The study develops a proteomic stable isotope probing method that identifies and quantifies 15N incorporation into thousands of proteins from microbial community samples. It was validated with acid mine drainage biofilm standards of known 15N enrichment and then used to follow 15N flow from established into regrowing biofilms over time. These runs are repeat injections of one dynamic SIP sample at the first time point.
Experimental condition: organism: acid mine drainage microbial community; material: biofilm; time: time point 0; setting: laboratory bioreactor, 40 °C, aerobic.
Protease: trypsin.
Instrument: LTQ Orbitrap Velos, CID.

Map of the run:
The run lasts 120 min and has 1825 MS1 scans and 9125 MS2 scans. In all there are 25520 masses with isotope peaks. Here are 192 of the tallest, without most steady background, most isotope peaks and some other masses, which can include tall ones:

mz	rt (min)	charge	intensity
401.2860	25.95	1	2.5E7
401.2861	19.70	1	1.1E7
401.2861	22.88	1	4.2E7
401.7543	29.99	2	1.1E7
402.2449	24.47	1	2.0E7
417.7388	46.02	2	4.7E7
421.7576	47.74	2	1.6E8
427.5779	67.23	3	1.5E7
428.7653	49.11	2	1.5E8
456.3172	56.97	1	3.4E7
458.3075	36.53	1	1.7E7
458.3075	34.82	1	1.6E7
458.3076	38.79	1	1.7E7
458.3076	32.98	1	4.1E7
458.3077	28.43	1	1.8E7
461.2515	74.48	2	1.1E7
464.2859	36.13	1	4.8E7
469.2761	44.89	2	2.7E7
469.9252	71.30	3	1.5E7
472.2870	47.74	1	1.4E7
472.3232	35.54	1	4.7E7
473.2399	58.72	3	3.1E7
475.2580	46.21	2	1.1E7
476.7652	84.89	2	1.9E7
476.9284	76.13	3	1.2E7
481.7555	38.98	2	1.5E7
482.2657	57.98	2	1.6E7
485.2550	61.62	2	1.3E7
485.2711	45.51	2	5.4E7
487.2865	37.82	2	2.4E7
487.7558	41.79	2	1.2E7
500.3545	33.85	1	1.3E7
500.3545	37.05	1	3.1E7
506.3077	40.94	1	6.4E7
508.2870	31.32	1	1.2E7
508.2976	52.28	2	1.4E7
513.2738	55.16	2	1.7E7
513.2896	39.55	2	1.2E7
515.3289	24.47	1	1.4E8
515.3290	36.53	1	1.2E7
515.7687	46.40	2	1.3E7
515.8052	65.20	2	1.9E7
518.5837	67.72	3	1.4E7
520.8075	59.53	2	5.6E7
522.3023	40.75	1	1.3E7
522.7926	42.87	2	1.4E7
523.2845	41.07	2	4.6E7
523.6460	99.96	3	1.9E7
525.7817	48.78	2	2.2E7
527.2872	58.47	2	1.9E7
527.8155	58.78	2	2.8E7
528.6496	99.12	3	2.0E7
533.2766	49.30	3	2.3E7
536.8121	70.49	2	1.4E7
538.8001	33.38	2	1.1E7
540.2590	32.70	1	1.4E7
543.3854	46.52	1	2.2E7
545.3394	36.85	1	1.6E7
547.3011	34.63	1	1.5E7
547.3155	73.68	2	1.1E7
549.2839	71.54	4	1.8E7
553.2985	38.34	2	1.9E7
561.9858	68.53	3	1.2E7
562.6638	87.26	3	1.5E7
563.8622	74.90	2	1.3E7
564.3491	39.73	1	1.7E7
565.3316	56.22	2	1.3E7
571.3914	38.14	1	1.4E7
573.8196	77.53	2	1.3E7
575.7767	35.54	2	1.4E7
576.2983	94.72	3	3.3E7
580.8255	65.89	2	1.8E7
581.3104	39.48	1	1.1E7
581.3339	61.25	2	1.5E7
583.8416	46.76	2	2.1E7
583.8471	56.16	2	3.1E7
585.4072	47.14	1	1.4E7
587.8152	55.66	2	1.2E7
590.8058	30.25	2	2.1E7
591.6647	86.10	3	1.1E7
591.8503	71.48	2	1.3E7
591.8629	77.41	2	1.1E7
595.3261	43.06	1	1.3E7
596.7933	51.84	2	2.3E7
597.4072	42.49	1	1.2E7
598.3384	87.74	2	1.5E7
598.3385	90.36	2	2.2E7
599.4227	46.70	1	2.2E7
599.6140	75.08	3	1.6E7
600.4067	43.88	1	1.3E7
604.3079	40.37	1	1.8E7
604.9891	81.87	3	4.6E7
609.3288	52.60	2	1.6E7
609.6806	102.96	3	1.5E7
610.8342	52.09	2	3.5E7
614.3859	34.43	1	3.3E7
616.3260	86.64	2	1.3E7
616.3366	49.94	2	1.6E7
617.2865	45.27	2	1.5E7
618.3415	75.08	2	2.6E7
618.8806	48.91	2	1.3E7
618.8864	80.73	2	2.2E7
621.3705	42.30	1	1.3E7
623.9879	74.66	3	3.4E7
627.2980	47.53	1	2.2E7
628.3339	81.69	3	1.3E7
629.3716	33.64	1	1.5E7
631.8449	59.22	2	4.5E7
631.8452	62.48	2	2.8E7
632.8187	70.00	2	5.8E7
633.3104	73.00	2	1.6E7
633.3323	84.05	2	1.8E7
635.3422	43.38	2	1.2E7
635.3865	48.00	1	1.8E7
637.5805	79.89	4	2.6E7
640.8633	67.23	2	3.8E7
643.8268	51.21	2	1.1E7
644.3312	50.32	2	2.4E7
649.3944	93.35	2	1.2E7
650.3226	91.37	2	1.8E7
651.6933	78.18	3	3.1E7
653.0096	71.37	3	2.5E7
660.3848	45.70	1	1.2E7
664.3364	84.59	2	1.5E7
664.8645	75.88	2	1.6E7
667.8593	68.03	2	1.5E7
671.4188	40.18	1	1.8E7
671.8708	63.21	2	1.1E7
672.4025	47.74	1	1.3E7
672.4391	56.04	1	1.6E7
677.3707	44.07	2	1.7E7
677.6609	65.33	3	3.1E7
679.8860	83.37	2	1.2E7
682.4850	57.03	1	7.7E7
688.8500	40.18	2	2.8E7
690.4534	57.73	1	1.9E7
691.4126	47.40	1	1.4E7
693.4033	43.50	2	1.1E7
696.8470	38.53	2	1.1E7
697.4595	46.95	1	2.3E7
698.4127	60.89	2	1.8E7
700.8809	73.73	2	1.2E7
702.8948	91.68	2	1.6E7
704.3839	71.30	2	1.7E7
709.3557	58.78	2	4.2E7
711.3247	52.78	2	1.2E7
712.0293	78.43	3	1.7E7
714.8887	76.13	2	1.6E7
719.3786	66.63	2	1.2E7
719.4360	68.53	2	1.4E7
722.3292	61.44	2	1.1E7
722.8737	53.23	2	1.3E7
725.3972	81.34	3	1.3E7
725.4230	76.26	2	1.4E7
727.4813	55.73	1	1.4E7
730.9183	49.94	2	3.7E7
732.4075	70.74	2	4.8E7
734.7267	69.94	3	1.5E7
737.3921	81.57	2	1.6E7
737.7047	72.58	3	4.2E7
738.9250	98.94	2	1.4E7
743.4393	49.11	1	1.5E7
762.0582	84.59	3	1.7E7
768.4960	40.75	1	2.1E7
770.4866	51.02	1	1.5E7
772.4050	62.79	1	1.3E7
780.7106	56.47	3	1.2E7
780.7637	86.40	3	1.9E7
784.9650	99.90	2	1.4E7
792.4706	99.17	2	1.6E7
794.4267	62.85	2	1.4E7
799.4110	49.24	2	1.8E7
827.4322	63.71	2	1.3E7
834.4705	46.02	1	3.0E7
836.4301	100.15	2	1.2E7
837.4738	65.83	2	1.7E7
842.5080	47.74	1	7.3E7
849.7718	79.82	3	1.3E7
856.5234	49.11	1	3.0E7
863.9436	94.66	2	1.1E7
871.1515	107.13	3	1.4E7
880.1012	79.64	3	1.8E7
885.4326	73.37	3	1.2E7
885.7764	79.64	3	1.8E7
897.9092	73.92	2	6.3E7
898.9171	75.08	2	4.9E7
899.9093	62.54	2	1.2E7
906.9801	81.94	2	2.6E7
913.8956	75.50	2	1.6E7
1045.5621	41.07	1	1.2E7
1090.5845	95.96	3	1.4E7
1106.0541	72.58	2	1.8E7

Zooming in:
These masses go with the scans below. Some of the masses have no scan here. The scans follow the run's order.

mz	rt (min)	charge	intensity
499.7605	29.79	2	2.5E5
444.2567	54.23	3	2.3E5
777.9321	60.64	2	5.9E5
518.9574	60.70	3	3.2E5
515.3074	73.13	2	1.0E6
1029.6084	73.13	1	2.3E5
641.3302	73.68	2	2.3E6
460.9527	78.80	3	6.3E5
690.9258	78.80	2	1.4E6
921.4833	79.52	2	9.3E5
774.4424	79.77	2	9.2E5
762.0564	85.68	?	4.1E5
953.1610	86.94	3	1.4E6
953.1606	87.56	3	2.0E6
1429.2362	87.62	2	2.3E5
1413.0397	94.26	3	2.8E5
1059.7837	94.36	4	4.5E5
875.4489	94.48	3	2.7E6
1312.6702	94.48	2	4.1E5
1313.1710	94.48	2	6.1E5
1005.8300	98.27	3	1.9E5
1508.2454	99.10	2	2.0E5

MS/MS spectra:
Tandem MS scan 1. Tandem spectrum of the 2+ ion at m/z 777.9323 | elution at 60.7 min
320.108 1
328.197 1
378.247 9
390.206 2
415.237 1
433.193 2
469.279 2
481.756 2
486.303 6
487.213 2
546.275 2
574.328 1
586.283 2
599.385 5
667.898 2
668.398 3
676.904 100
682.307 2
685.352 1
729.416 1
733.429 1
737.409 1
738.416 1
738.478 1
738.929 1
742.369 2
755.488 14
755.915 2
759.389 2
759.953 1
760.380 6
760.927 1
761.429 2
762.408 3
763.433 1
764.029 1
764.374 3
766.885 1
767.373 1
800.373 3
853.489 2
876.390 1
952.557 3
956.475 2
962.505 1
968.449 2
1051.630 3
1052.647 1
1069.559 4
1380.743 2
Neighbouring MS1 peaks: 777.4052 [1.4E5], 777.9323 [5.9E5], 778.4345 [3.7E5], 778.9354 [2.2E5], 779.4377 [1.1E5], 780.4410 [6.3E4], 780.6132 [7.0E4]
Peak identities: 486.303 is y4 | 599.385 is y5 | 755.488 is y6 | 676.904 is y12++ | 487.213 is b5 | 586.283 is b6 | 685.352 is b7 | 800.373 is b8 | 956.475 is b9 | 1069.559 is b10 | 1380.743 is b13 | 469.279 is y4-NH3 | 853.489 is y7-NH3 | 952.557 is y8-NH3 | 1051.630 is y9-NH3 | 667.898 is y12-H2O++ | 668.398 is y12-NH3++
Sequence: SDGQVVVDRIPLTR (prob. 99%)

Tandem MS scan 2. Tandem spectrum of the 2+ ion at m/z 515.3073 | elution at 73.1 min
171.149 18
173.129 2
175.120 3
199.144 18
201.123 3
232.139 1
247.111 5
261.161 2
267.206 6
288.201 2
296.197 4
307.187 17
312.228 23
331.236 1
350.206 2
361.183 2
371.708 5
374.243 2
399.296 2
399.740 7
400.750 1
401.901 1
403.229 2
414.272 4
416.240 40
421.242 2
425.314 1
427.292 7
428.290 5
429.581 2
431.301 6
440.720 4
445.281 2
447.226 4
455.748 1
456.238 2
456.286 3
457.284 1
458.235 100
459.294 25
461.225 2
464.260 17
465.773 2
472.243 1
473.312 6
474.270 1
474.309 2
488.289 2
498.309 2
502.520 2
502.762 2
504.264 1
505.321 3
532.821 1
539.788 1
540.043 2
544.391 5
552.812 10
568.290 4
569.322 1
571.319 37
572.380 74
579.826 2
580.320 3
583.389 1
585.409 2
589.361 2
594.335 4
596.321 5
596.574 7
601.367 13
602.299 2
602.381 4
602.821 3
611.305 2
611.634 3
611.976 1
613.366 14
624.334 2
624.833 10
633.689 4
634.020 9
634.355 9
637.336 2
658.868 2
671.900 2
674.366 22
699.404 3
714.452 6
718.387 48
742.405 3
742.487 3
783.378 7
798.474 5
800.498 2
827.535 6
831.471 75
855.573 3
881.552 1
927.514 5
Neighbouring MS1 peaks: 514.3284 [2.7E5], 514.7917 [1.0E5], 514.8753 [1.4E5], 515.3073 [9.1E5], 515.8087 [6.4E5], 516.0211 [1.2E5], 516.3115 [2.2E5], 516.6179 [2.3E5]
Peak identities: 175.120 is y1 | 232.139 is y2 | 361.183 is y3 | 458.235 is y4 | 571.319 is y5 | 718.387 is y6 | 831.471 is y7 | 416.240 is y7++ | 465.773 is y8++ | 199.144 is b2 | 312.228 is b3 | 459.294 is b4 | 572.380 is b5 | 798.474 is b7 | 171.149 is a2 | 431.301 is a4 | 261.161 is int. LF | 374.243 is int. LFL | 473.312 is int. VLFL
Sequence: VVLFLPEGR (prob. 99%)

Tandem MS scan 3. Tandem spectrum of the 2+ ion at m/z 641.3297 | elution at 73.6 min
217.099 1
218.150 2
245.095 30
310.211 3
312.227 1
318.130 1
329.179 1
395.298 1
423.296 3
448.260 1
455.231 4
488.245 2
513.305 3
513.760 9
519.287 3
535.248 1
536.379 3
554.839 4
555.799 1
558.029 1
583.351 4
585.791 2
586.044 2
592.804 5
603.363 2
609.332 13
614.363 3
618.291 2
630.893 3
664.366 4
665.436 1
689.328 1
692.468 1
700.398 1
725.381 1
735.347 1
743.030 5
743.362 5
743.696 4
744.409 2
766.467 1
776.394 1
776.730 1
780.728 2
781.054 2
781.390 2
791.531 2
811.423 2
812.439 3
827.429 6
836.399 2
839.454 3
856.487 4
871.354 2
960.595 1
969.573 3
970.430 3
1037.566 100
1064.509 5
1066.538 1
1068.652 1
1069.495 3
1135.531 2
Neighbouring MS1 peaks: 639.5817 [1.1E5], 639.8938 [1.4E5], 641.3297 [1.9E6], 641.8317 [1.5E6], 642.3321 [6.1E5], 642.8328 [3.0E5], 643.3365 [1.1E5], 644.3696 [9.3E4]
Peak identities: 218.150 is y2 | 664.366 is y6 | 827.429 is y7 | 1037.566 is y9 | 519.287 is y9++ | 592.804 is y10++ | 245.095 is b2 | 455.231 is b4 | 618.291 is b5 | 689.328 is b6 | 836.399 is b7 | 1064.509 is b9 | 329.179 is y3-H2O | 217.099 is a2 | 609.332 is precursor-CH4SO++
Sequence: PM(ox)PLYAFVQ(deam)AK (prob. 95%)

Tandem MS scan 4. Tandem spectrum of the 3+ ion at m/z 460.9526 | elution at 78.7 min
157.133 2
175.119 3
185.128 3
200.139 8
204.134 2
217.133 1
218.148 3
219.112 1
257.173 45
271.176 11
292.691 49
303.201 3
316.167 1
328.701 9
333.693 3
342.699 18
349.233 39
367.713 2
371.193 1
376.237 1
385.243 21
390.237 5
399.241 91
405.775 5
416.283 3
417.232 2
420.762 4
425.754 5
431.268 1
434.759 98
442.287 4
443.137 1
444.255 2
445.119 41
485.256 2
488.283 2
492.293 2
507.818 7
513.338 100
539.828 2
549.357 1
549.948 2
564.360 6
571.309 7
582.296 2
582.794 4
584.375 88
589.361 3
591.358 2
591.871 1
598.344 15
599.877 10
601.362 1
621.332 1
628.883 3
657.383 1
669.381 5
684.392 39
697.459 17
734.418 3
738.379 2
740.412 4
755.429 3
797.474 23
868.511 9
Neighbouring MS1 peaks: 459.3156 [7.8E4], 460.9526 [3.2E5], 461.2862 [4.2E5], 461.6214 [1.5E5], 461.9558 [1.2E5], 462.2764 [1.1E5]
Peak identities: 204.134 is y2 | 303.201 is y3 | 416.283 is y4 | 513.338 is y5 | 257.173 is y5++ | 584.375 is y6 | 292.691 is y6++ | 697.459 is y7 | 349.233 is y7++ | 405.775 is y8++ | 591.358 is y11++ | 200.139 is b2 | 571.309 is b5 | 684.392 is b6 | 342.699 is b6++ | 797.474 is b7 | 399.241 is b7++ | 868.511 is b8 | 434.759 is b8++ | 539.828 is b10++ | 589.361 is b11++ | 333.693 is b6-H2O++ | 390.237 is b7-H2O++ | 425.754 is b8-H2O++ | 157.133 is int. IA-CO | 185.128 is int. IA | 485.256 is int. LEEL
Sequence: AKLEELIAPIVGK (prob. 99%)

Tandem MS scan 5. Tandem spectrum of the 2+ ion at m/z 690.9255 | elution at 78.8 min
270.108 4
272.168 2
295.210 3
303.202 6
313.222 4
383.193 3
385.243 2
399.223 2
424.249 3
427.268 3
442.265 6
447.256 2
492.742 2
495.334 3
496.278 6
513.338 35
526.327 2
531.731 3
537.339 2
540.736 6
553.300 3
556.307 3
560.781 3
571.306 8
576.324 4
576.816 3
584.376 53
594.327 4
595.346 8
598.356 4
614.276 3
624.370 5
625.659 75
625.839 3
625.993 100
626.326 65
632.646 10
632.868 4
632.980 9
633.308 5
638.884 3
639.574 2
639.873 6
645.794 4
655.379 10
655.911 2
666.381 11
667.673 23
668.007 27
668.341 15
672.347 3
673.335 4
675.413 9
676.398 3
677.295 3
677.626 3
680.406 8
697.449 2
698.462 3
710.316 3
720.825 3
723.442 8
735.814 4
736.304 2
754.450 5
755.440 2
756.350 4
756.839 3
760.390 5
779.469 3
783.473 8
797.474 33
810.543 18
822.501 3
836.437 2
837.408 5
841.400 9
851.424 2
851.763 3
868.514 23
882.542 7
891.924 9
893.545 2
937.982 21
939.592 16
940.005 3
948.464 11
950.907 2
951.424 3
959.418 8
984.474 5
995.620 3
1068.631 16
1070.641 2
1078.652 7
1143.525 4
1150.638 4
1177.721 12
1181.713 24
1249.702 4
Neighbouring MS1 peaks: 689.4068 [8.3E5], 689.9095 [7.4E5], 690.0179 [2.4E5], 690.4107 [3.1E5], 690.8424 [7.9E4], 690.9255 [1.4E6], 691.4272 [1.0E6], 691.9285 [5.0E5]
The same neutral mass as scan 4, in a different charge state and at about the same time. Shared peaks include that scan's b5, b7, b8, y3, y5 and y6.
Peak identities: 303.202 is y3 | 513.338 is y5 | 584.376 is y6 | 810.543 is y8 | 939.592 is y9 | 1068.631 is y10 | 1181.713 is y11 | 313.222 is b3 | 442.265 is b4 | 571.306 is b5 | 797.474 is b7 | 868.514 is b8 | 1078.652 is b10 | 1177.721 is b11 | 295.210 is b3-H2O | 553.300 is b5-H2O | 666.381 is b6-H2O | 779.469 is b7-H2O
Sequence: AKLEELIAPIVGK (prob. 99%)

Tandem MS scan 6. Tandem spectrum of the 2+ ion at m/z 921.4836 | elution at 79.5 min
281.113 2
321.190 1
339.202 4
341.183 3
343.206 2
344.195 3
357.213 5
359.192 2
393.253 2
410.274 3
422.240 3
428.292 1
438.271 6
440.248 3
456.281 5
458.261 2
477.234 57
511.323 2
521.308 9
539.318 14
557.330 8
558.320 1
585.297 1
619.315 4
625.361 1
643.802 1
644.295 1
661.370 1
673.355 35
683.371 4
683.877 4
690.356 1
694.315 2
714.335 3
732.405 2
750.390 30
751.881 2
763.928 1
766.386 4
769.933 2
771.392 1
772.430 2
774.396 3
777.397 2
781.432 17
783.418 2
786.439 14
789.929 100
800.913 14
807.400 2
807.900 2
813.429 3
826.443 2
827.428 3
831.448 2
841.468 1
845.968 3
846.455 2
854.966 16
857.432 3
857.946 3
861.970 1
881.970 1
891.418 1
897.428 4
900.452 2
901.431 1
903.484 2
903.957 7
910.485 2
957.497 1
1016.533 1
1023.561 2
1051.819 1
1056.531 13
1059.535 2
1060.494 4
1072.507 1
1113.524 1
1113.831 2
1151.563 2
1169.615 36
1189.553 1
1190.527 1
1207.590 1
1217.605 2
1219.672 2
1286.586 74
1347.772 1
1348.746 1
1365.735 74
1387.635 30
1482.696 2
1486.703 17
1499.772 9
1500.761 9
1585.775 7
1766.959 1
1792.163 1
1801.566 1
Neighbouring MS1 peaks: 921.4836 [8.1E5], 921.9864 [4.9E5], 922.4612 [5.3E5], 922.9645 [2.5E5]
Peak identities: 281.113 is y2 | 477.234 is y4 | 673.355 is y6 | 786.439 is y7 | 1016.533 is y9 | 1217.605 is y12 | 1499.772 is y15 | 750.390 is y15++ | 800.913 is y16++ | 440.248 is b5 | 625.361 is b7 | 826.443 is b10 | 1056.531 is b12 | 1169.615 is b13 | 1365.735 is b15 | 683.371 is b15++ | 781.432 is b17++ | 854.966 is b18++ | 422.240 is b5-H2O | 772.430 is b17-H2O++ | 845.968 is b18-H2O++ | 846.455 is b18-NH3++ | 344.195 is int. PVF | 683.877 is b15++ iso1
Sequence: AGITPGKGGSTELPVPVFD (prob. 99%)

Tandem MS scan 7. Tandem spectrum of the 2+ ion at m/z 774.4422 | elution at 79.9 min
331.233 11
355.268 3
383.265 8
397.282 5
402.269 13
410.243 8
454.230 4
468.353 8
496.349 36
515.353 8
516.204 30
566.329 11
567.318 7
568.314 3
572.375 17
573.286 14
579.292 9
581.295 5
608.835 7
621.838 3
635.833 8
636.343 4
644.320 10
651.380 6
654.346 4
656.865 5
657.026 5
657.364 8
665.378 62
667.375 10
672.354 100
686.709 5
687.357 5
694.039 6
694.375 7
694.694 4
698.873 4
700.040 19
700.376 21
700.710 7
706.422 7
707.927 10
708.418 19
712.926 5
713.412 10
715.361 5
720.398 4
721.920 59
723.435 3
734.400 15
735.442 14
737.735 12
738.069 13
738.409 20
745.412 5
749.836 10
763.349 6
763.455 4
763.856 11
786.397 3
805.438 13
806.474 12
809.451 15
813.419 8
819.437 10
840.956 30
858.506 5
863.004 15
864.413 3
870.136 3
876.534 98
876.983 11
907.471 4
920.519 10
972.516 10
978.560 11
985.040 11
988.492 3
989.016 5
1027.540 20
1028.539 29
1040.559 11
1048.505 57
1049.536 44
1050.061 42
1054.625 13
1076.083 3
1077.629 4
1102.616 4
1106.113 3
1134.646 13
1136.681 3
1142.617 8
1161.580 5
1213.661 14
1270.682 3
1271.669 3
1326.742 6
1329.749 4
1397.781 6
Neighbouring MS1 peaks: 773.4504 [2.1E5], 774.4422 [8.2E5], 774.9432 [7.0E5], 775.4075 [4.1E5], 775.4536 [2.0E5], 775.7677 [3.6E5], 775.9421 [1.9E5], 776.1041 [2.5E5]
Peak identities: 672.354 is y6 | 706.422 is b6 | 876.534 is b8 | 1102.616 is b10 | 608.835 is b11++ | 1329.749 is b12 | 665.378 is b12++ | 721.920 is b13++ | 654.346 is y6-H2O | 656.865 is b12-NH3++ | 713.412 is b13-NH3++ | 454.230 is int. LPEN
Sequence: IITHQLGLPENILS (prob. 85%)

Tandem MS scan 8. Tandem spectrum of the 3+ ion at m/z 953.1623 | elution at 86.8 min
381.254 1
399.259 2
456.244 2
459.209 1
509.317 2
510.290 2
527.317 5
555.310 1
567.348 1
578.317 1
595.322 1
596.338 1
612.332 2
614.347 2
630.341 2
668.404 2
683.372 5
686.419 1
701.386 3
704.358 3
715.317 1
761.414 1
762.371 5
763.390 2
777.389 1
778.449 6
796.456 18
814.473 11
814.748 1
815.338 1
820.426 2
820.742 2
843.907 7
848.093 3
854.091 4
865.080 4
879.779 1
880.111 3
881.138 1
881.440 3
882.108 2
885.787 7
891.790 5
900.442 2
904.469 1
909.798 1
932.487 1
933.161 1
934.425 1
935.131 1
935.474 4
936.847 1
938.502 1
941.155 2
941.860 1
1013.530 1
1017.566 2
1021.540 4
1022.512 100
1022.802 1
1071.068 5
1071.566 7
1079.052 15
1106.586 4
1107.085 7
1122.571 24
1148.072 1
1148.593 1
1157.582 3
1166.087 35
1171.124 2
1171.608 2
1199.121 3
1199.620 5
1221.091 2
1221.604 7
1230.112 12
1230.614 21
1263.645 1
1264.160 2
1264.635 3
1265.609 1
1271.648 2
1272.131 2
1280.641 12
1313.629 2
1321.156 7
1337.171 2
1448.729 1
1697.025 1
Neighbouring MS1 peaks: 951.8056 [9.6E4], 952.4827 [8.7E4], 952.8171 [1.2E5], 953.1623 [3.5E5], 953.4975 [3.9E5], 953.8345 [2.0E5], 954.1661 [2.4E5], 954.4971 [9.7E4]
Peak identities: 1017.566 is y10 | 595.322 is y12++ | 762.371 is y15++ | 843.907 is y16++ | 900.442 is y17++ | 1022.512 is y19++ | 1079.052 is y20++ | 1122.571 is y21++ | 1166.087 is y22++ | 1230.112 is y23++ | 1280.641 is y24++ | 854.091 is y24+++ | 1337.171 is y25++ | 891.790 is y25+++ | 399.259 is b4 | 527.317 is b5 | 614.347 is b6 | 701.386 is b7 | 814.473 is b8 | 1171.608 is y12-H2O | 1448.729 is y14-H2O | 1157.582 is y22-NH3++ | 1221.091 is y23-H2O++ | 1221.604 is y23-NH3++ | 1271.648 is y24-H2O++ | 1272.131 is y24-NH3++ | 381.254 is b4-H2O | 509.317 is b5-H2O | 510.290 is b5-NH3 | 596.338 is b6-H2O | 683.372 is b7-H2O | 796.456 is b8-H2O | 1230.614 is y23++ iso1
Sequence: LALTQSSIPFIYGNYGDTN(deam)AVASGLKR (prob. 75%)

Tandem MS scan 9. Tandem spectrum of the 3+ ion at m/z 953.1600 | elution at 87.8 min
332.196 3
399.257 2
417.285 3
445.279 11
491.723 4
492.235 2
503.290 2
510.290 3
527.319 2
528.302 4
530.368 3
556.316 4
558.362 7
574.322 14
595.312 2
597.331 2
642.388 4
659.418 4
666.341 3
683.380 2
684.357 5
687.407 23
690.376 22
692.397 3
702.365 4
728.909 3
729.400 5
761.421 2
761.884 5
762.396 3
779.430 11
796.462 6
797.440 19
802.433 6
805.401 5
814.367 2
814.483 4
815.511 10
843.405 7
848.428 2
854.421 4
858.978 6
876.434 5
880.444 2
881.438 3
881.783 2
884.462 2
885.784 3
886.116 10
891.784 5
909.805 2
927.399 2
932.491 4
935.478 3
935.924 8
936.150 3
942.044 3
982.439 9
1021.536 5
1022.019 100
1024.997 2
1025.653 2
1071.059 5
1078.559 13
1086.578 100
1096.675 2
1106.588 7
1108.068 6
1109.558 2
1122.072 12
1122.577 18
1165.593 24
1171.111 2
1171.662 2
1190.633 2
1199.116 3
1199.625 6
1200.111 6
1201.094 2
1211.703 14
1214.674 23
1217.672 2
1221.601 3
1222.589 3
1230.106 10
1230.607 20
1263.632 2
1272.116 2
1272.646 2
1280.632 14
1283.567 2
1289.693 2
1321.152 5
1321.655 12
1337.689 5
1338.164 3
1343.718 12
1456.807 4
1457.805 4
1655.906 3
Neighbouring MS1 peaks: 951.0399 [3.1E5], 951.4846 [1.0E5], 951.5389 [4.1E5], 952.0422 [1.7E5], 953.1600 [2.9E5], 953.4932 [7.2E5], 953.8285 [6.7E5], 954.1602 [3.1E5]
Peak identities: 761.884 is y15++ | 843.405 is y16++ | 1022.019 is y19++ | 1078.559 is y20++ | 1122.072 is y21++ | 1165.593 is y22++ | 1230.106 is y23++ | 1280.632 is y24++ | 891.784 is y25+++ | 399.257 is b4 | 528.302 is b5 | 702.365 is b7 | 1221.601 is y23-NH3++ | 1272.116 is y24-NH3++ | 510.290 is b5-H2O | 597.331 is b6-H2O | 684.357 is b7-H2O | 797.440 is b8-H2O | 1122.577 is y21++ iso1 | 1230.607 is y23++ iso1
Sequence: LALTQ(deam)SSIPFIYGNYGDTNAVASGLKR (prob. 90%)

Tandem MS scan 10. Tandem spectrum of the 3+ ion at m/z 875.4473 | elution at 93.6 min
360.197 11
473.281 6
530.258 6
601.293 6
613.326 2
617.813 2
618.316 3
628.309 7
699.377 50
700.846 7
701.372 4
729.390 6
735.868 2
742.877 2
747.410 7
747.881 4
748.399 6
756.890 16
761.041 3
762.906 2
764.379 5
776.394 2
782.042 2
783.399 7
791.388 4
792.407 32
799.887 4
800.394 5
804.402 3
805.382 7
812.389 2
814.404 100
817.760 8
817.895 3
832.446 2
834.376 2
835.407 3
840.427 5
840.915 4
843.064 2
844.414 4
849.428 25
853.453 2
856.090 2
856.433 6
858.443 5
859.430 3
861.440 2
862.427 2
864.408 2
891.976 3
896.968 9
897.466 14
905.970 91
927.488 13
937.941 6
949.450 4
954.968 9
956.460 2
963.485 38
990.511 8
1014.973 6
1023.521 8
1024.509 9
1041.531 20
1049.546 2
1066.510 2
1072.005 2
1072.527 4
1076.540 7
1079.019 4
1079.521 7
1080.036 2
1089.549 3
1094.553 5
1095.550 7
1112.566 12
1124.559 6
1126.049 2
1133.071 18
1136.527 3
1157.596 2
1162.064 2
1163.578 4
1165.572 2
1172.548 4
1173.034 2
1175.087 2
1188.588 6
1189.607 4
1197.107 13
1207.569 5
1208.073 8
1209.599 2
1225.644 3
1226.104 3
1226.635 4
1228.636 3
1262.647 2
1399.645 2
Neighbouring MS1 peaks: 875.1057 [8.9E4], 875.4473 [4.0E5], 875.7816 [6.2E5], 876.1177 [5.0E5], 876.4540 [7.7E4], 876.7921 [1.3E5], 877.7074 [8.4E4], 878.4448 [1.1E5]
Peak identities: 360.197 is y3 | 473.281 is y4 | 699.377 is y6 | 814.404 is y7 | 927.488 is y8 | 1041.531 is y9 | 1112.566 is y10 | 1225.644 is y11 | 613.326 is y11++ | 858.443 is y15++ | 628.309 is b5 | 812.389 is b7 | 756.890 is b13++ | 792.407 is b14++ | 849.428 is b15++ | 905.970 is b16++ | 963.485 is b17++ | 1076.540 is b19++ | 1133.071 is b20++ | 1197.107 is b21++ | 1023.521 is y9-H2O | 1024.509 is y9-NH3 | 1094.553 is y10-H2O | 1095.550 is y10-NH3 | 990.511 is y18-NH3++ | 617.813 is b11-H2O++ | 747.881 is b13-H2O++ | 783.399 is b14-H2O++ | 840.427 is b15-H2O++ | 840.915 is b15-NH3++ | 896.968 is b16-H2O++ | 897.466 is b16-NH3++ | 954.968 is b17-NH3++ | 1124.559 is b20-NH3++ | 1188.588 is b21-NH3++ | 618.316 is b11-H2O++ iso1
Sequence: VVEHYPSPETLFLANIDPEIQGR (prob. 99%)

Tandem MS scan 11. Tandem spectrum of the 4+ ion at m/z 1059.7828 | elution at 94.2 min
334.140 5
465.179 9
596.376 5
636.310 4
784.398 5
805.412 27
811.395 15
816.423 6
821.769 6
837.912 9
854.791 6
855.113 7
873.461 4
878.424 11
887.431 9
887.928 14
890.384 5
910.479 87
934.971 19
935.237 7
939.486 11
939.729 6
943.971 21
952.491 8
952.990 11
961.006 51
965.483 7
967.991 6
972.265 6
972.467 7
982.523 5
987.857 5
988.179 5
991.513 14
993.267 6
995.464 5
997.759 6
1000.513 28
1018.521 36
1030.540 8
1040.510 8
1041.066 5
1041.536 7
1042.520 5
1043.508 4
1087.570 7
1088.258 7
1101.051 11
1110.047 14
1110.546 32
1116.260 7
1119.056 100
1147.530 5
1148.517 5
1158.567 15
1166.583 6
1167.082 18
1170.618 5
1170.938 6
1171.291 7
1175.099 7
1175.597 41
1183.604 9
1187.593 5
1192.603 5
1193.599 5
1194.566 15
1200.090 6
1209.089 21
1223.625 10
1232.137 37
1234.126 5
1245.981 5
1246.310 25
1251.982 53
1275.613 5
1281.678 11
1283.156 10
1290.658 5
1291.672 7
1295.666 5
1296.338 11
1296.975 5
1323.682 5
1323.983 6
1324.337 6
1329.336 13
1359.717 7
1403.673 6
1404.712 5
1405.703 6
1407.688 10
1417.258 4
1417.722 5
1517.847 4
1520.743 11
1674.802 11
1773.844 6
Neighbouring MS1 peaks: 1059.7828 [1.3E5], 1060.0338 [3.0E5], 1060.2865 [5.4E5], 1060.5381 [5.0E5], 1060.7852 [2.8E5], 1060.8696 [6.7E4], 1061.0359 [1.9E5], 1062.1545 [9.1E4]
Peak identities: 636.310 is y10++ | 805.412 is y13++ | 910.479 is y15++ | 961.006 is y16++ | 1018.521 is y17++ | 1119.056 is y19++ | 1175.597 is y20++ | 1232.137 is y21++ | 821.769 is y21+++ | 1281.678 is y22++ | 854.791 is y22+++ | 1359.717 is y24++ | 1417.258 is y25++ | 987.857 is y26+++ | 1030.540 is y27+++ | 1116.260 is y30+++ | 1170.618 is y31+++ | 1251.982 is y33+++ | 1295.666 is y34+++ | 1329.336 is y35+++ | 890.384 is b7 | 1147.530 is b10 | 1275.613 is b11 | 1403.673 is b12 | 1674.802 is b15 | 837.912 is b15++ | 1773.844 is b16 | 887.431 is b16++ | 943.971 is b17++ | 1000.513 is b18++ | 1101.051 is b20++ | 1158.567 is b21++ | 1209.089 is b22++ | 1041.536 is y8-H2O | 1042.520 is y8-NH3 | 952.491 is y16-NH3++ | 1110.047 is y19-H2O++ | 1110.546 is y19-NH3++ | 1166.583 is y20-H2O++ | 1167.082 is y20-NH3++ | 1223.625 is y21-NH3++ | 334.140 is b3-H2O | 465.179 is b4-H2O | 878.424 is b16-H2O++ | 934.971 is b17-H2O++ | 991.513 is b18-H2O++ | 1200.090 is b22-H2O++ | 887.928 is b16++ iso1 | 952.990 is y16-NH3++ iso1
Sequence: SYTMPFYSGLKQN(deam)GVVLINSDTPIPLQPDEVRELEER (prob. 85%) / SYTMPFYSGLKQ(deam)NGVVLINSDTPIPLQPDEVRELEER (prob. 10%)
The fragments leave the site open.

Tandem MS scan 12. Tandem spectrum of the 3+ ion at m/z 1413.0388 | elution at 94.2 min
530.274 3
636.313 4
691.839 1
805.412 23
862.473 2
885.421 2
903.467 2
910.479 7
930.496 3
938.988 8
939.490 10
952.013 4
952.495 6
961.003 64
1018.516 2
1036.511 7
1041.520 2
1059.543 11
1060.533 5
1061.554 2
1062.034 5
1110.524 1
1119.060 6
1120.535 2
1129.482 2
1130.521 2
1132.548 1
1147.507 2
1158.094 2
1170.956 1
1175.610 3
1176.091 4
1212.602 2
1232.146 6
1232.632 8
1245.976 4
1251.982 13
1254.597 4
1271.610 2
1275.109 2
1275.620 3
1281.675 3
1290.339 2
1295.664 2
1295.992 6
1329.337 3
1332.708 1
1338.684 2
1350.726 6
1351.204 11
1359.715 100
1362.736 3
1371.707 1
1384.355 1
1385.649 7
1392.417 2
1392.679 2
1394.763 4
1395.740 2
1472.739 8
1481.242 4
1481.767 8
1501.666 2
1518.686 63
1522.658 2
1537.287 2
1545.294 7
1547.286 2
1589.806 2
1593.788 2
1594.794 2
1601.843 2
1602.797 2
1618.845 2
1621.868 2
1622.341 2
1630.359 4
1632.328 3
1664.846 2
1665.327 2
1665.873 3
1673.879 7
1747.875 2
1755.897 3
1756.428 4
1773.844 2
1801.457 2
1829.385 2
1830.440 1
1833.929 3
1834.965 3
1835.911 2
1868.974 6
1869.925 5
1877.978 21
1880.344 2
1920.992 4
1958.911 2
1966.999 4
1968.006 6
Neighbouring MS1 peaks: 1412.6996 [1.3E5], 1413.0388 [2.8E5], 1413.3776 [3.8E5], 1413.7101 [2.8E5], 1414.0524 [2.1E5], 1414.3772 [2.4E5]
Peak identities: 930.496 is y7 | 1059.543 is y8 | 530.274 is y8++ | 1271.610 is y10 | 636.313 is y10++ | 805.412 is y13++ | 910.479 is y15++ | 1920.992 is y16 | 961.003 is y16++ | 1018.516 is y17++ | 1062.034 is y18++ | 1119.060 is y19++ | 1175.610 is y20++ | 1232.146 is y21++ | 1281.675 is y22++ | 1359.715 is y24++ | 1481.242 is y26++ | 1545.294 is y27++ | 1601.843 is y28++ | 1630.359 is y29++ | 1673.879 is y30++ | 1295.664 is y34+++ | 1329.337 is y35+++ | 1147.507 is b10 | 1275.620 is b11 | 1518.686 is b13 | 1773.844 is b16 | 1966.999 is b35++ | 1041.520 is y8-H2O | 1254.597 is y10-NH3 | 691.839 is y11-NH3++ | 952.013 is y16-H2O++ | 952.495 is y16-NH3++ | 1110.524 is y19-NH3++ | 1350.726 is y24-H2O++ | 1351.204 is y24-NH3++ | 1472.739 is y26-NH3++ | 1621.868 is y29-NH3++ | 1664.846 is y30-H2O++ | 1868.974 is y33-NH3++ | 1129.482 is b10-H2O | 1385.649 is b12-H2O | 1501.666 is b13-NH3 | 1869.925 is b17-NH3 | 1295.992 is y34+++ iso1
Sequence: SYTMPFYSGLKQN(deam)GVVLINSDTPIPLQPDEVRELEER via the M+1 peak (prob. 90%)

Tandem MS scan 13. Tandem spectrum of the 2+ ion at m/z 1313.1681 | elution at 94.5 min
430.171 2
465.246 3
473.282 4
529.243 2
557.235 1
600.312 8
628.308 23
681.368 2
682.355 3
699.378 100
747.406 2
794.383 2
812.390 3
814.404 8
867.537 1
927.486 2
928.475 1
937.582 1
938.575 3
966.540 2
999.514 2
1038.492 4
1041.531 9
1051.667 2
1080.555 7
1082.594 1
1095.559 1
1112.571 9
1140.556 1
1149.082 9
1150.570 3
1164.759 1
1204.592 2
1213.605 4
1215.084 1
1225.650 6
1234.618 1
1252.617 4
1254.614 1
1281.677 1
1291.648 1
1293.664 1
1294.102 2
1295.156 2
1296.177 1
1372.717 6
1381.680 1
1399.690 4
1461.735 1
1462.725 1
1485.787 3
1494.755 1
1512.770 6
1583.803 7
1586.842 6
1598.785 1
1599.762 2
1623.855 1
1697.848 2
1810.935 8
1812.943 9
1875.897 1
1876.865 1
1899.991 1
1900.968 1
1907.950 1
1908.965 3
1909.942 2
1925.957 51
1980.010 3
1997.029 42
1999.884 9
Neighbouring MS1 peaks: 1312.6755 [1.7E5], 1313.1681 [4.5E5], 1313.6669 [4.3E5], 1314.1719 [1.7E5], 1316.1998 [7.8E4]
Peak identities: 473.282 is y4 | 699.378 is y6 | 814.404 is y7 | 927.486 is y8 | 1041.531 is y9 | 1112.571 is y10 | 1225.650 is y11 | 1372.717 is y12 | 1485.787 is y13 | 1586.842 is y14 | 1812.943 is y16 | 1899.991 is y17 | 1997.029 is y18 | 1080.555 is y19++ | 1149.082 is y20++ | 1213.605 is y21++ | 465.246 is b4 | 628.308 is b5 | 812.390 is b7 | 1038.492 is b9 | 1252.617 is b11 | 1399.690 is b12 | 1512.770 is b13 | 1583.803 is b14 | 1697.848 is b15 | 1810.935 is b16 | 1925.957 is b17 | 681.368 is y6-H2O | 682.355 is y6-NH3 | 1980.010 is y18-NH3 | 1140.556 is y20-NH3++ | 1204.592 is y21-H2O++ | 1254.614 is y22-NH3++ | 794.383 is b7-H2O | 1234.618 is b11-H2O | 1381.680 is b12-H2O | 1494.755 is b13-H2O | 1907.950 is b17-H2O | 600.312 is a5 | 430.171 is int. EHY | 529.243 is int. VEHY | 1908.965 is b17-H2O iso1
Sequence: VVEHYPSPETLFLANIDPEIQGR via the M+1 peak (prob. 99%)

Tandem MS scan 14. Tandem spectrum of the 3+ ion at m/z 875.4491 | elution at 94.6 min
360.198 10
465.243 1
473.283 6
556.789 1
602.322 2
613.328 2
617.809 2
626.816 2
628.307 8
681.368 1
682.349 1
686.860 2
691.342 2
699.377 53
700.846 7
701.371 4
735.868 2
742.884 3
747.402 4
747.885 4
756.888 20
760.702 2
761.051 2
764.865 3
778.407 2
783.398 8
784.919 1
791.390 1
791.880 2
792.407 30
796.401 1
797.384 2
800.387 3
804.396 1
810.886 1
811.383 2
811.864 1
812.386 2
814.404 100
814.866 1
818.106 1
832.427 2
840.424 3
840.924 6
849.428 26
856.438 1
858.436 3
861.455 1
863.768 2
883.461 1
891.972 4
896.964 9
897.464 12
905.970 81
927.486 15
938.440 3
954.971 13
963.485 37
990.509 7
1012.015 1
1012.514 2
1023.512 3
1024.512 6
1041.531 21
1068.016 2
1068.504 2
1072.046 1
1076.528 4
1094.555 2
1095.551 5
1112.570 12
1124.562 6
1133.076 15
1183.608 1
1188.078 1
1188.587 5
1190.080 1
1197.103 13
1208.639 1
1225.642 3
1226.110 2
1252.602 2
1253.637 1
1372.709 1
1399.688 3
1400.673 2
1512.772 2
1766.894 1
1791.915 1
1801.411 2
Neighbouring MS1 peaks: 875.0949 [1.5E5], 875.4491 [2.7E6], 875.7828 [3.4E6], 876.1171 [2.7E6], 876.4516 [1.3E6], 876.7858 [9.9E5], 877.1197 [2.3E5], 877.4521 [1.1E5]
The same precursor as scan 10. Recurring here: scan 10's y4, y6, y7, y8, y9, y10, y11 and y11++.
Peak identities: 360.198 is y3 | 473.283 is y4 | 602.322 is y5 | 699.377 is y6 | 814.404 is y7 | 927.486 is y8 | 1041.531 is y9 | 1112.570 is y10 | 556.789 is y10++ | 1225.642 is y11 | 613.328 is y11++ | 1372.709 is y12 | 686.860 is y12++ | 465.243 is b4 | 628.307 is b5 | 812.386 is b7 | 626.816 is b11++ | 1399.688 is b12 | 1512.772 is b13 | 756.888 is b13++ | 792.407 is b14++ | 849.428 is b15++ | 905.970 is b16++ | 963.485 is b17++ | 1012.015 is b18++ | 1076.528 is b19++ | 1133.076 is b20++ | 1197.103 is b21++ | 681.368 is y6-H2O | 682.349 is y6-NH3 | 796.401 is y7-H2O | 797.384 is y7-NH3 | 1023.512 is y9-H2O | 1024.512 is y9-NH3 | 1094.555 is y10-H2O | 1095.551 is y10-NH3 | 784.919 is y14-H2O++ | 990.509 is y18-NH3++ | 1072.046 is y19-NH3++ | 617.809 is b11-H2O++ | 691.342 is b12-H2O++ | 747.885 is b13-H2O++ | 783.398 is b14-H2O++ | 840.424 is b15-H2O++ | 840.924 is b15-NH3++ | 896.964 is b16-H2O++ | 897.464 is b16-NH3++ | 954.971 is b17-NH3++ | 1068.016 is b19-NH3++ | 1124.562 is b20-NH3++ | 1188.587 is b21-NH3++ | 1012.514 is b18++ iso1
Sequence: VVEHYPSPETLFLANIDPEIQGR (prob. 99%)

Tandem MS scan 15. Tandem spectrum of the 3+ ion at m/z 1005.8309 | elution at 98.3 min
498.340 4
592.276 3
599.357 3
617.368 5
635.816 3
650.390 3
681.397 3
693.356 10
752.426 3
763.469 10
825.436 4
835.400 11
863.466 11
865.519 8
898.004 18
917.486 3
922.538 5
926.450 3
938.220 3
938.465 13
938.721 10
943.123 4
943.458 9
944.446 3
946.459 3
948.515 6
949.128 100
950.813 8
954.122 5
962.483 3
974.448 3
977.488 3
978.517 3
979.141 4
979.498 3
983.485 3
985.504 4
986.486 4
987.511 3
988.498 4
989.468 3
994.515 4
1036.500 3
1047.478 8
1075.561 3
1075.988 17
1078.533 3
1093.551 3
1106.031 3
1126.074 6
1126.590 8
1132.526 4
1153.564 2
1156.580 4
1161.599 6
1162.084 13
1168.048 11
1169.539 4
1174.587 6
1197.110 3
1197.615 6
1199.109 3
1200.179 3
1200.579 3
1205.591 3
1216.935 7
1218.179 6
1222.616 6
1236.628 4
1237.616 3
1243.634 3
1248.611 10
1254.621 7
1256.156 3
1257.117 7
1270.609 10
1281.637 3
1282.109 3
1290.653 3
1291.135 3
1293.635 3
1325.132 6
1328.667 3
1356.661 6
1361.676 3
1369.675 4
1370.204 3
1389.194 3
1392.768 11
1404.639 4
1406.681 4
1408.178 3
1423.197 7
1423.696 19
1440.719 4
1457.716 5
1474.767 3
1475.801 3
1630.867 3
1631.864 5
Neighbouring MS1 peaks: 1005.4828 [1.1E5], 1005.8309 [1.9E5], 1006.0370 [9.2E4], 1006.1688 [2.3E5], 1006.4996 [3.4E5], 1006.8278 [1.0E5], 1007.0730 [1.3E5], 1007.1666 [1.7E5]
Peak identities: 693.356 is y7 | 863.466 is y9 | 994.515 is y10 | 1222.616 is y12 | 1047.478 is y20++ | 1075.988 is y21++ | 1132.526 is y22++ | 1168.048 is y23++ | 1281.637 is y25++ | 1325.132 is y26++ | 1423.197 is y28++ | 949.128 is y28+++ | 681.397 is b7 | 752.426 is b8 | 865.519 is b9 | 922.538 is b10 | 1328.667 is b14 | 1162.084 is b23++ | 1205.591 is b24++ | 1290.653 is b26++ | 1406.681 is b28++ | 977.488 is y10-NH3 | 943.458 is y18-H2O++ | 946.459 is b19-NH3++ | 1153.564 is b23-NH3++ | 1282.109 is b26-NH3++ | 1423.696 is y28++ iso1
Sequence: GIPVSQVAIGSCTN(deam)SSYKDLMGISAVMTGK (prob. 90%)

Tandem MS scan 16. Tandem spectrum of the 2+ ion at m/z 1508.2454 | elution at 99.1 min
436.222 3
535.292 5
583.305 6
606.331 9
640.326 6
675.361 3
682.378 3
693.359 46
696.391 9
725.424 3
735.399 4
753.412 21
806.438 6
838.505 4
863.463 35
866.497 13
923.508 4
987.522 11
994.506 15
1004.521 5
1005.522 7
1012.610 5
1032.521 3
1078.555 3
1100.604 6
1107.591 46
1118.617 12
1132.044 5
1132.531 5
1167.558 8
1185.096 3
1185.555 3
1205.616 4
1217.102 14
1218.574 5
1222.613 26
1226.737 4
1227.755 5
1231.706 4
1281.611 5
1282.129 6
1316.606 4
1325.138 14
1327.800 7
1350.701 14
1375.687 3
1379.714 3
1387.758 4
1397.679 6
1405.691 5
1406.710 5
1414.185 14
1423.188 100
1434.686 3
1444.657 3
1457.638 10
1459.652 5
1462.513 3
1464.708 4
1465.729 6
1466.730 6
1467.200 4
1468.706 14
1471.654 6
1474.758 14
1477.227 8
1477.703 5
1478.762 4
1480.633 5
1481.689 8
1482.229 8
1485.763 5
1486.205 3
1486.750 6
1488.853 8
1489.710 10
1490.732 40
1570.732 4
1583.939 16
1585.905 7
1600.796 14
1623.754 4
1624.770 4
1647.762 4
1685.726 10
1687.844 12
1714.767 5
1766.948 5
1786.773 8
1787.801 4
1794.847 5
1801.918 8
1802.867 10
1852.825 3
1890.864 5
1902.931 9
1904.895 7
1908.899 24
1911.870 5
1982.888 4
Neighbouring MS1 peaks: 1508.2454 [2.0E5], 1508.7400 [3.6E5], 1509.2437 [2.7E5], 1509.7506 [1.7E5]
Same neutral mass as scan 15, in a different charge state. A modification may sit on another residue here, which would move the fragments between the two sites. The peaks in common include scan 15's y7, y9, y10, y12, y25++, y26++ and y28++.
Peak identities: 436.222 is y4 | 535.292 is y5 | 606.331 is y6 | 693.359 is y7 | 806.438 is y8 | 863.463 is y9 | 994.506 is y10 | 1107.591 is y11 | 1222.613 is y12 | 1350.701 is y13 | 1600.796 is y15 | 1687.844 is y16 | 1902.931 is y18 | 1132.044 is y22++ | 1167.558 is y23++ | 1217.102 is y24++ | 1281.611 is y25++ | 1325.138 is y26++ | 1423.188 is y28++ | 583.305 is b6 | 682.378 is b7 | 753.412 is b8 | 866.497 is b9 | 923.508 is b10 | 1908.899 is b19 | 675.361 is y7-H2O | 1316.606 is y26-NH3++ | 1414.185 is y28-H2O++ | 735.399 is b8-H2O | 1397.679 is b15-H2O | 1647.762 is b17-H2O | 1890.864 is b19-H2O | 1282.129 is b26-NH3++ | 838.505 is a9
Sequence: GIPVSQ(deam)VAIGSCTNSSYKDLMGISAVMTGK (prob. 99%)

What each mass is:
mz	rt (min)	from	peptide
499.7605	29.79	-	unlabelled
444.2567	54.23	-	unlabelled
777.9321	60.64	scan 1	SDGQVVVDRIPLTR
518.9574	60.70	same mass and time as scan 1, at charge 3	SDGQVVVDRIPLTR
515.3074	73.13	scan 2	VVLFLPEGR
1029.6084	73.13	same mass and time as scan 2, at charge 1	VVLFLPEGR
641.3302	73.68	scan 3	PM(ox)PLYAFVQ(deam)AK
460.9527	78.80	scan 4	AKLEELIAPIVGK
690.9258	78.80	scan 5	AKLEELIAPIVGK
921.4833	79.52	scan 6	AGITPGKGGSTELPVPVFD
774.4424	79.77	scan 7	IITHQLGLPENILS
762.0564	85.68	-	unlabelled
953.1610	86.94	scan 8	LALTQSSIPFIYGNYGDTN(deam)AVASGLKR (uncertain)
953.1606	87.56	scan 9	LALTQ(deam)SSIPFIYGNYGDTNAVASGLKR
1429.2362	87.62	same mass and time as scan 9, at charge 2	LALTQ(deam)SSIPFIYGNYGDTNAVASGLKR
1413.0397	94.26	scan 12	SYTMPFYSGLKQN(deam)GVVLINSDTPIPLQPDEVRELEER via the M+1 peak
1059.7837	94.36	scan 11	SYTMPFYSGLKQN(deam)GVVLINSDTPIPLQPDEVRELEER (site uncertain)
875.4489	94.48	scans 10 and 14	VVEHYPSPETLFLANIDPEIQGR
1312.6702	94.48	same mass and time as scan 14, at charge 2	VVEHYPSPETLFLANIDPEIQGR
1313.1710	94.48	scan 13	VVEHYPSPETLFLANIDPEIQGR via the M+1 peak
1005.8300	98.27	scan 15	GIPVSQVAIGSCTN(deam)SSYKDLMGISAVMTGK
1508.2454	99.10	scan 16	GIPVSQ(deam)VAIGSCTNSSYKDLMGISAVMTGK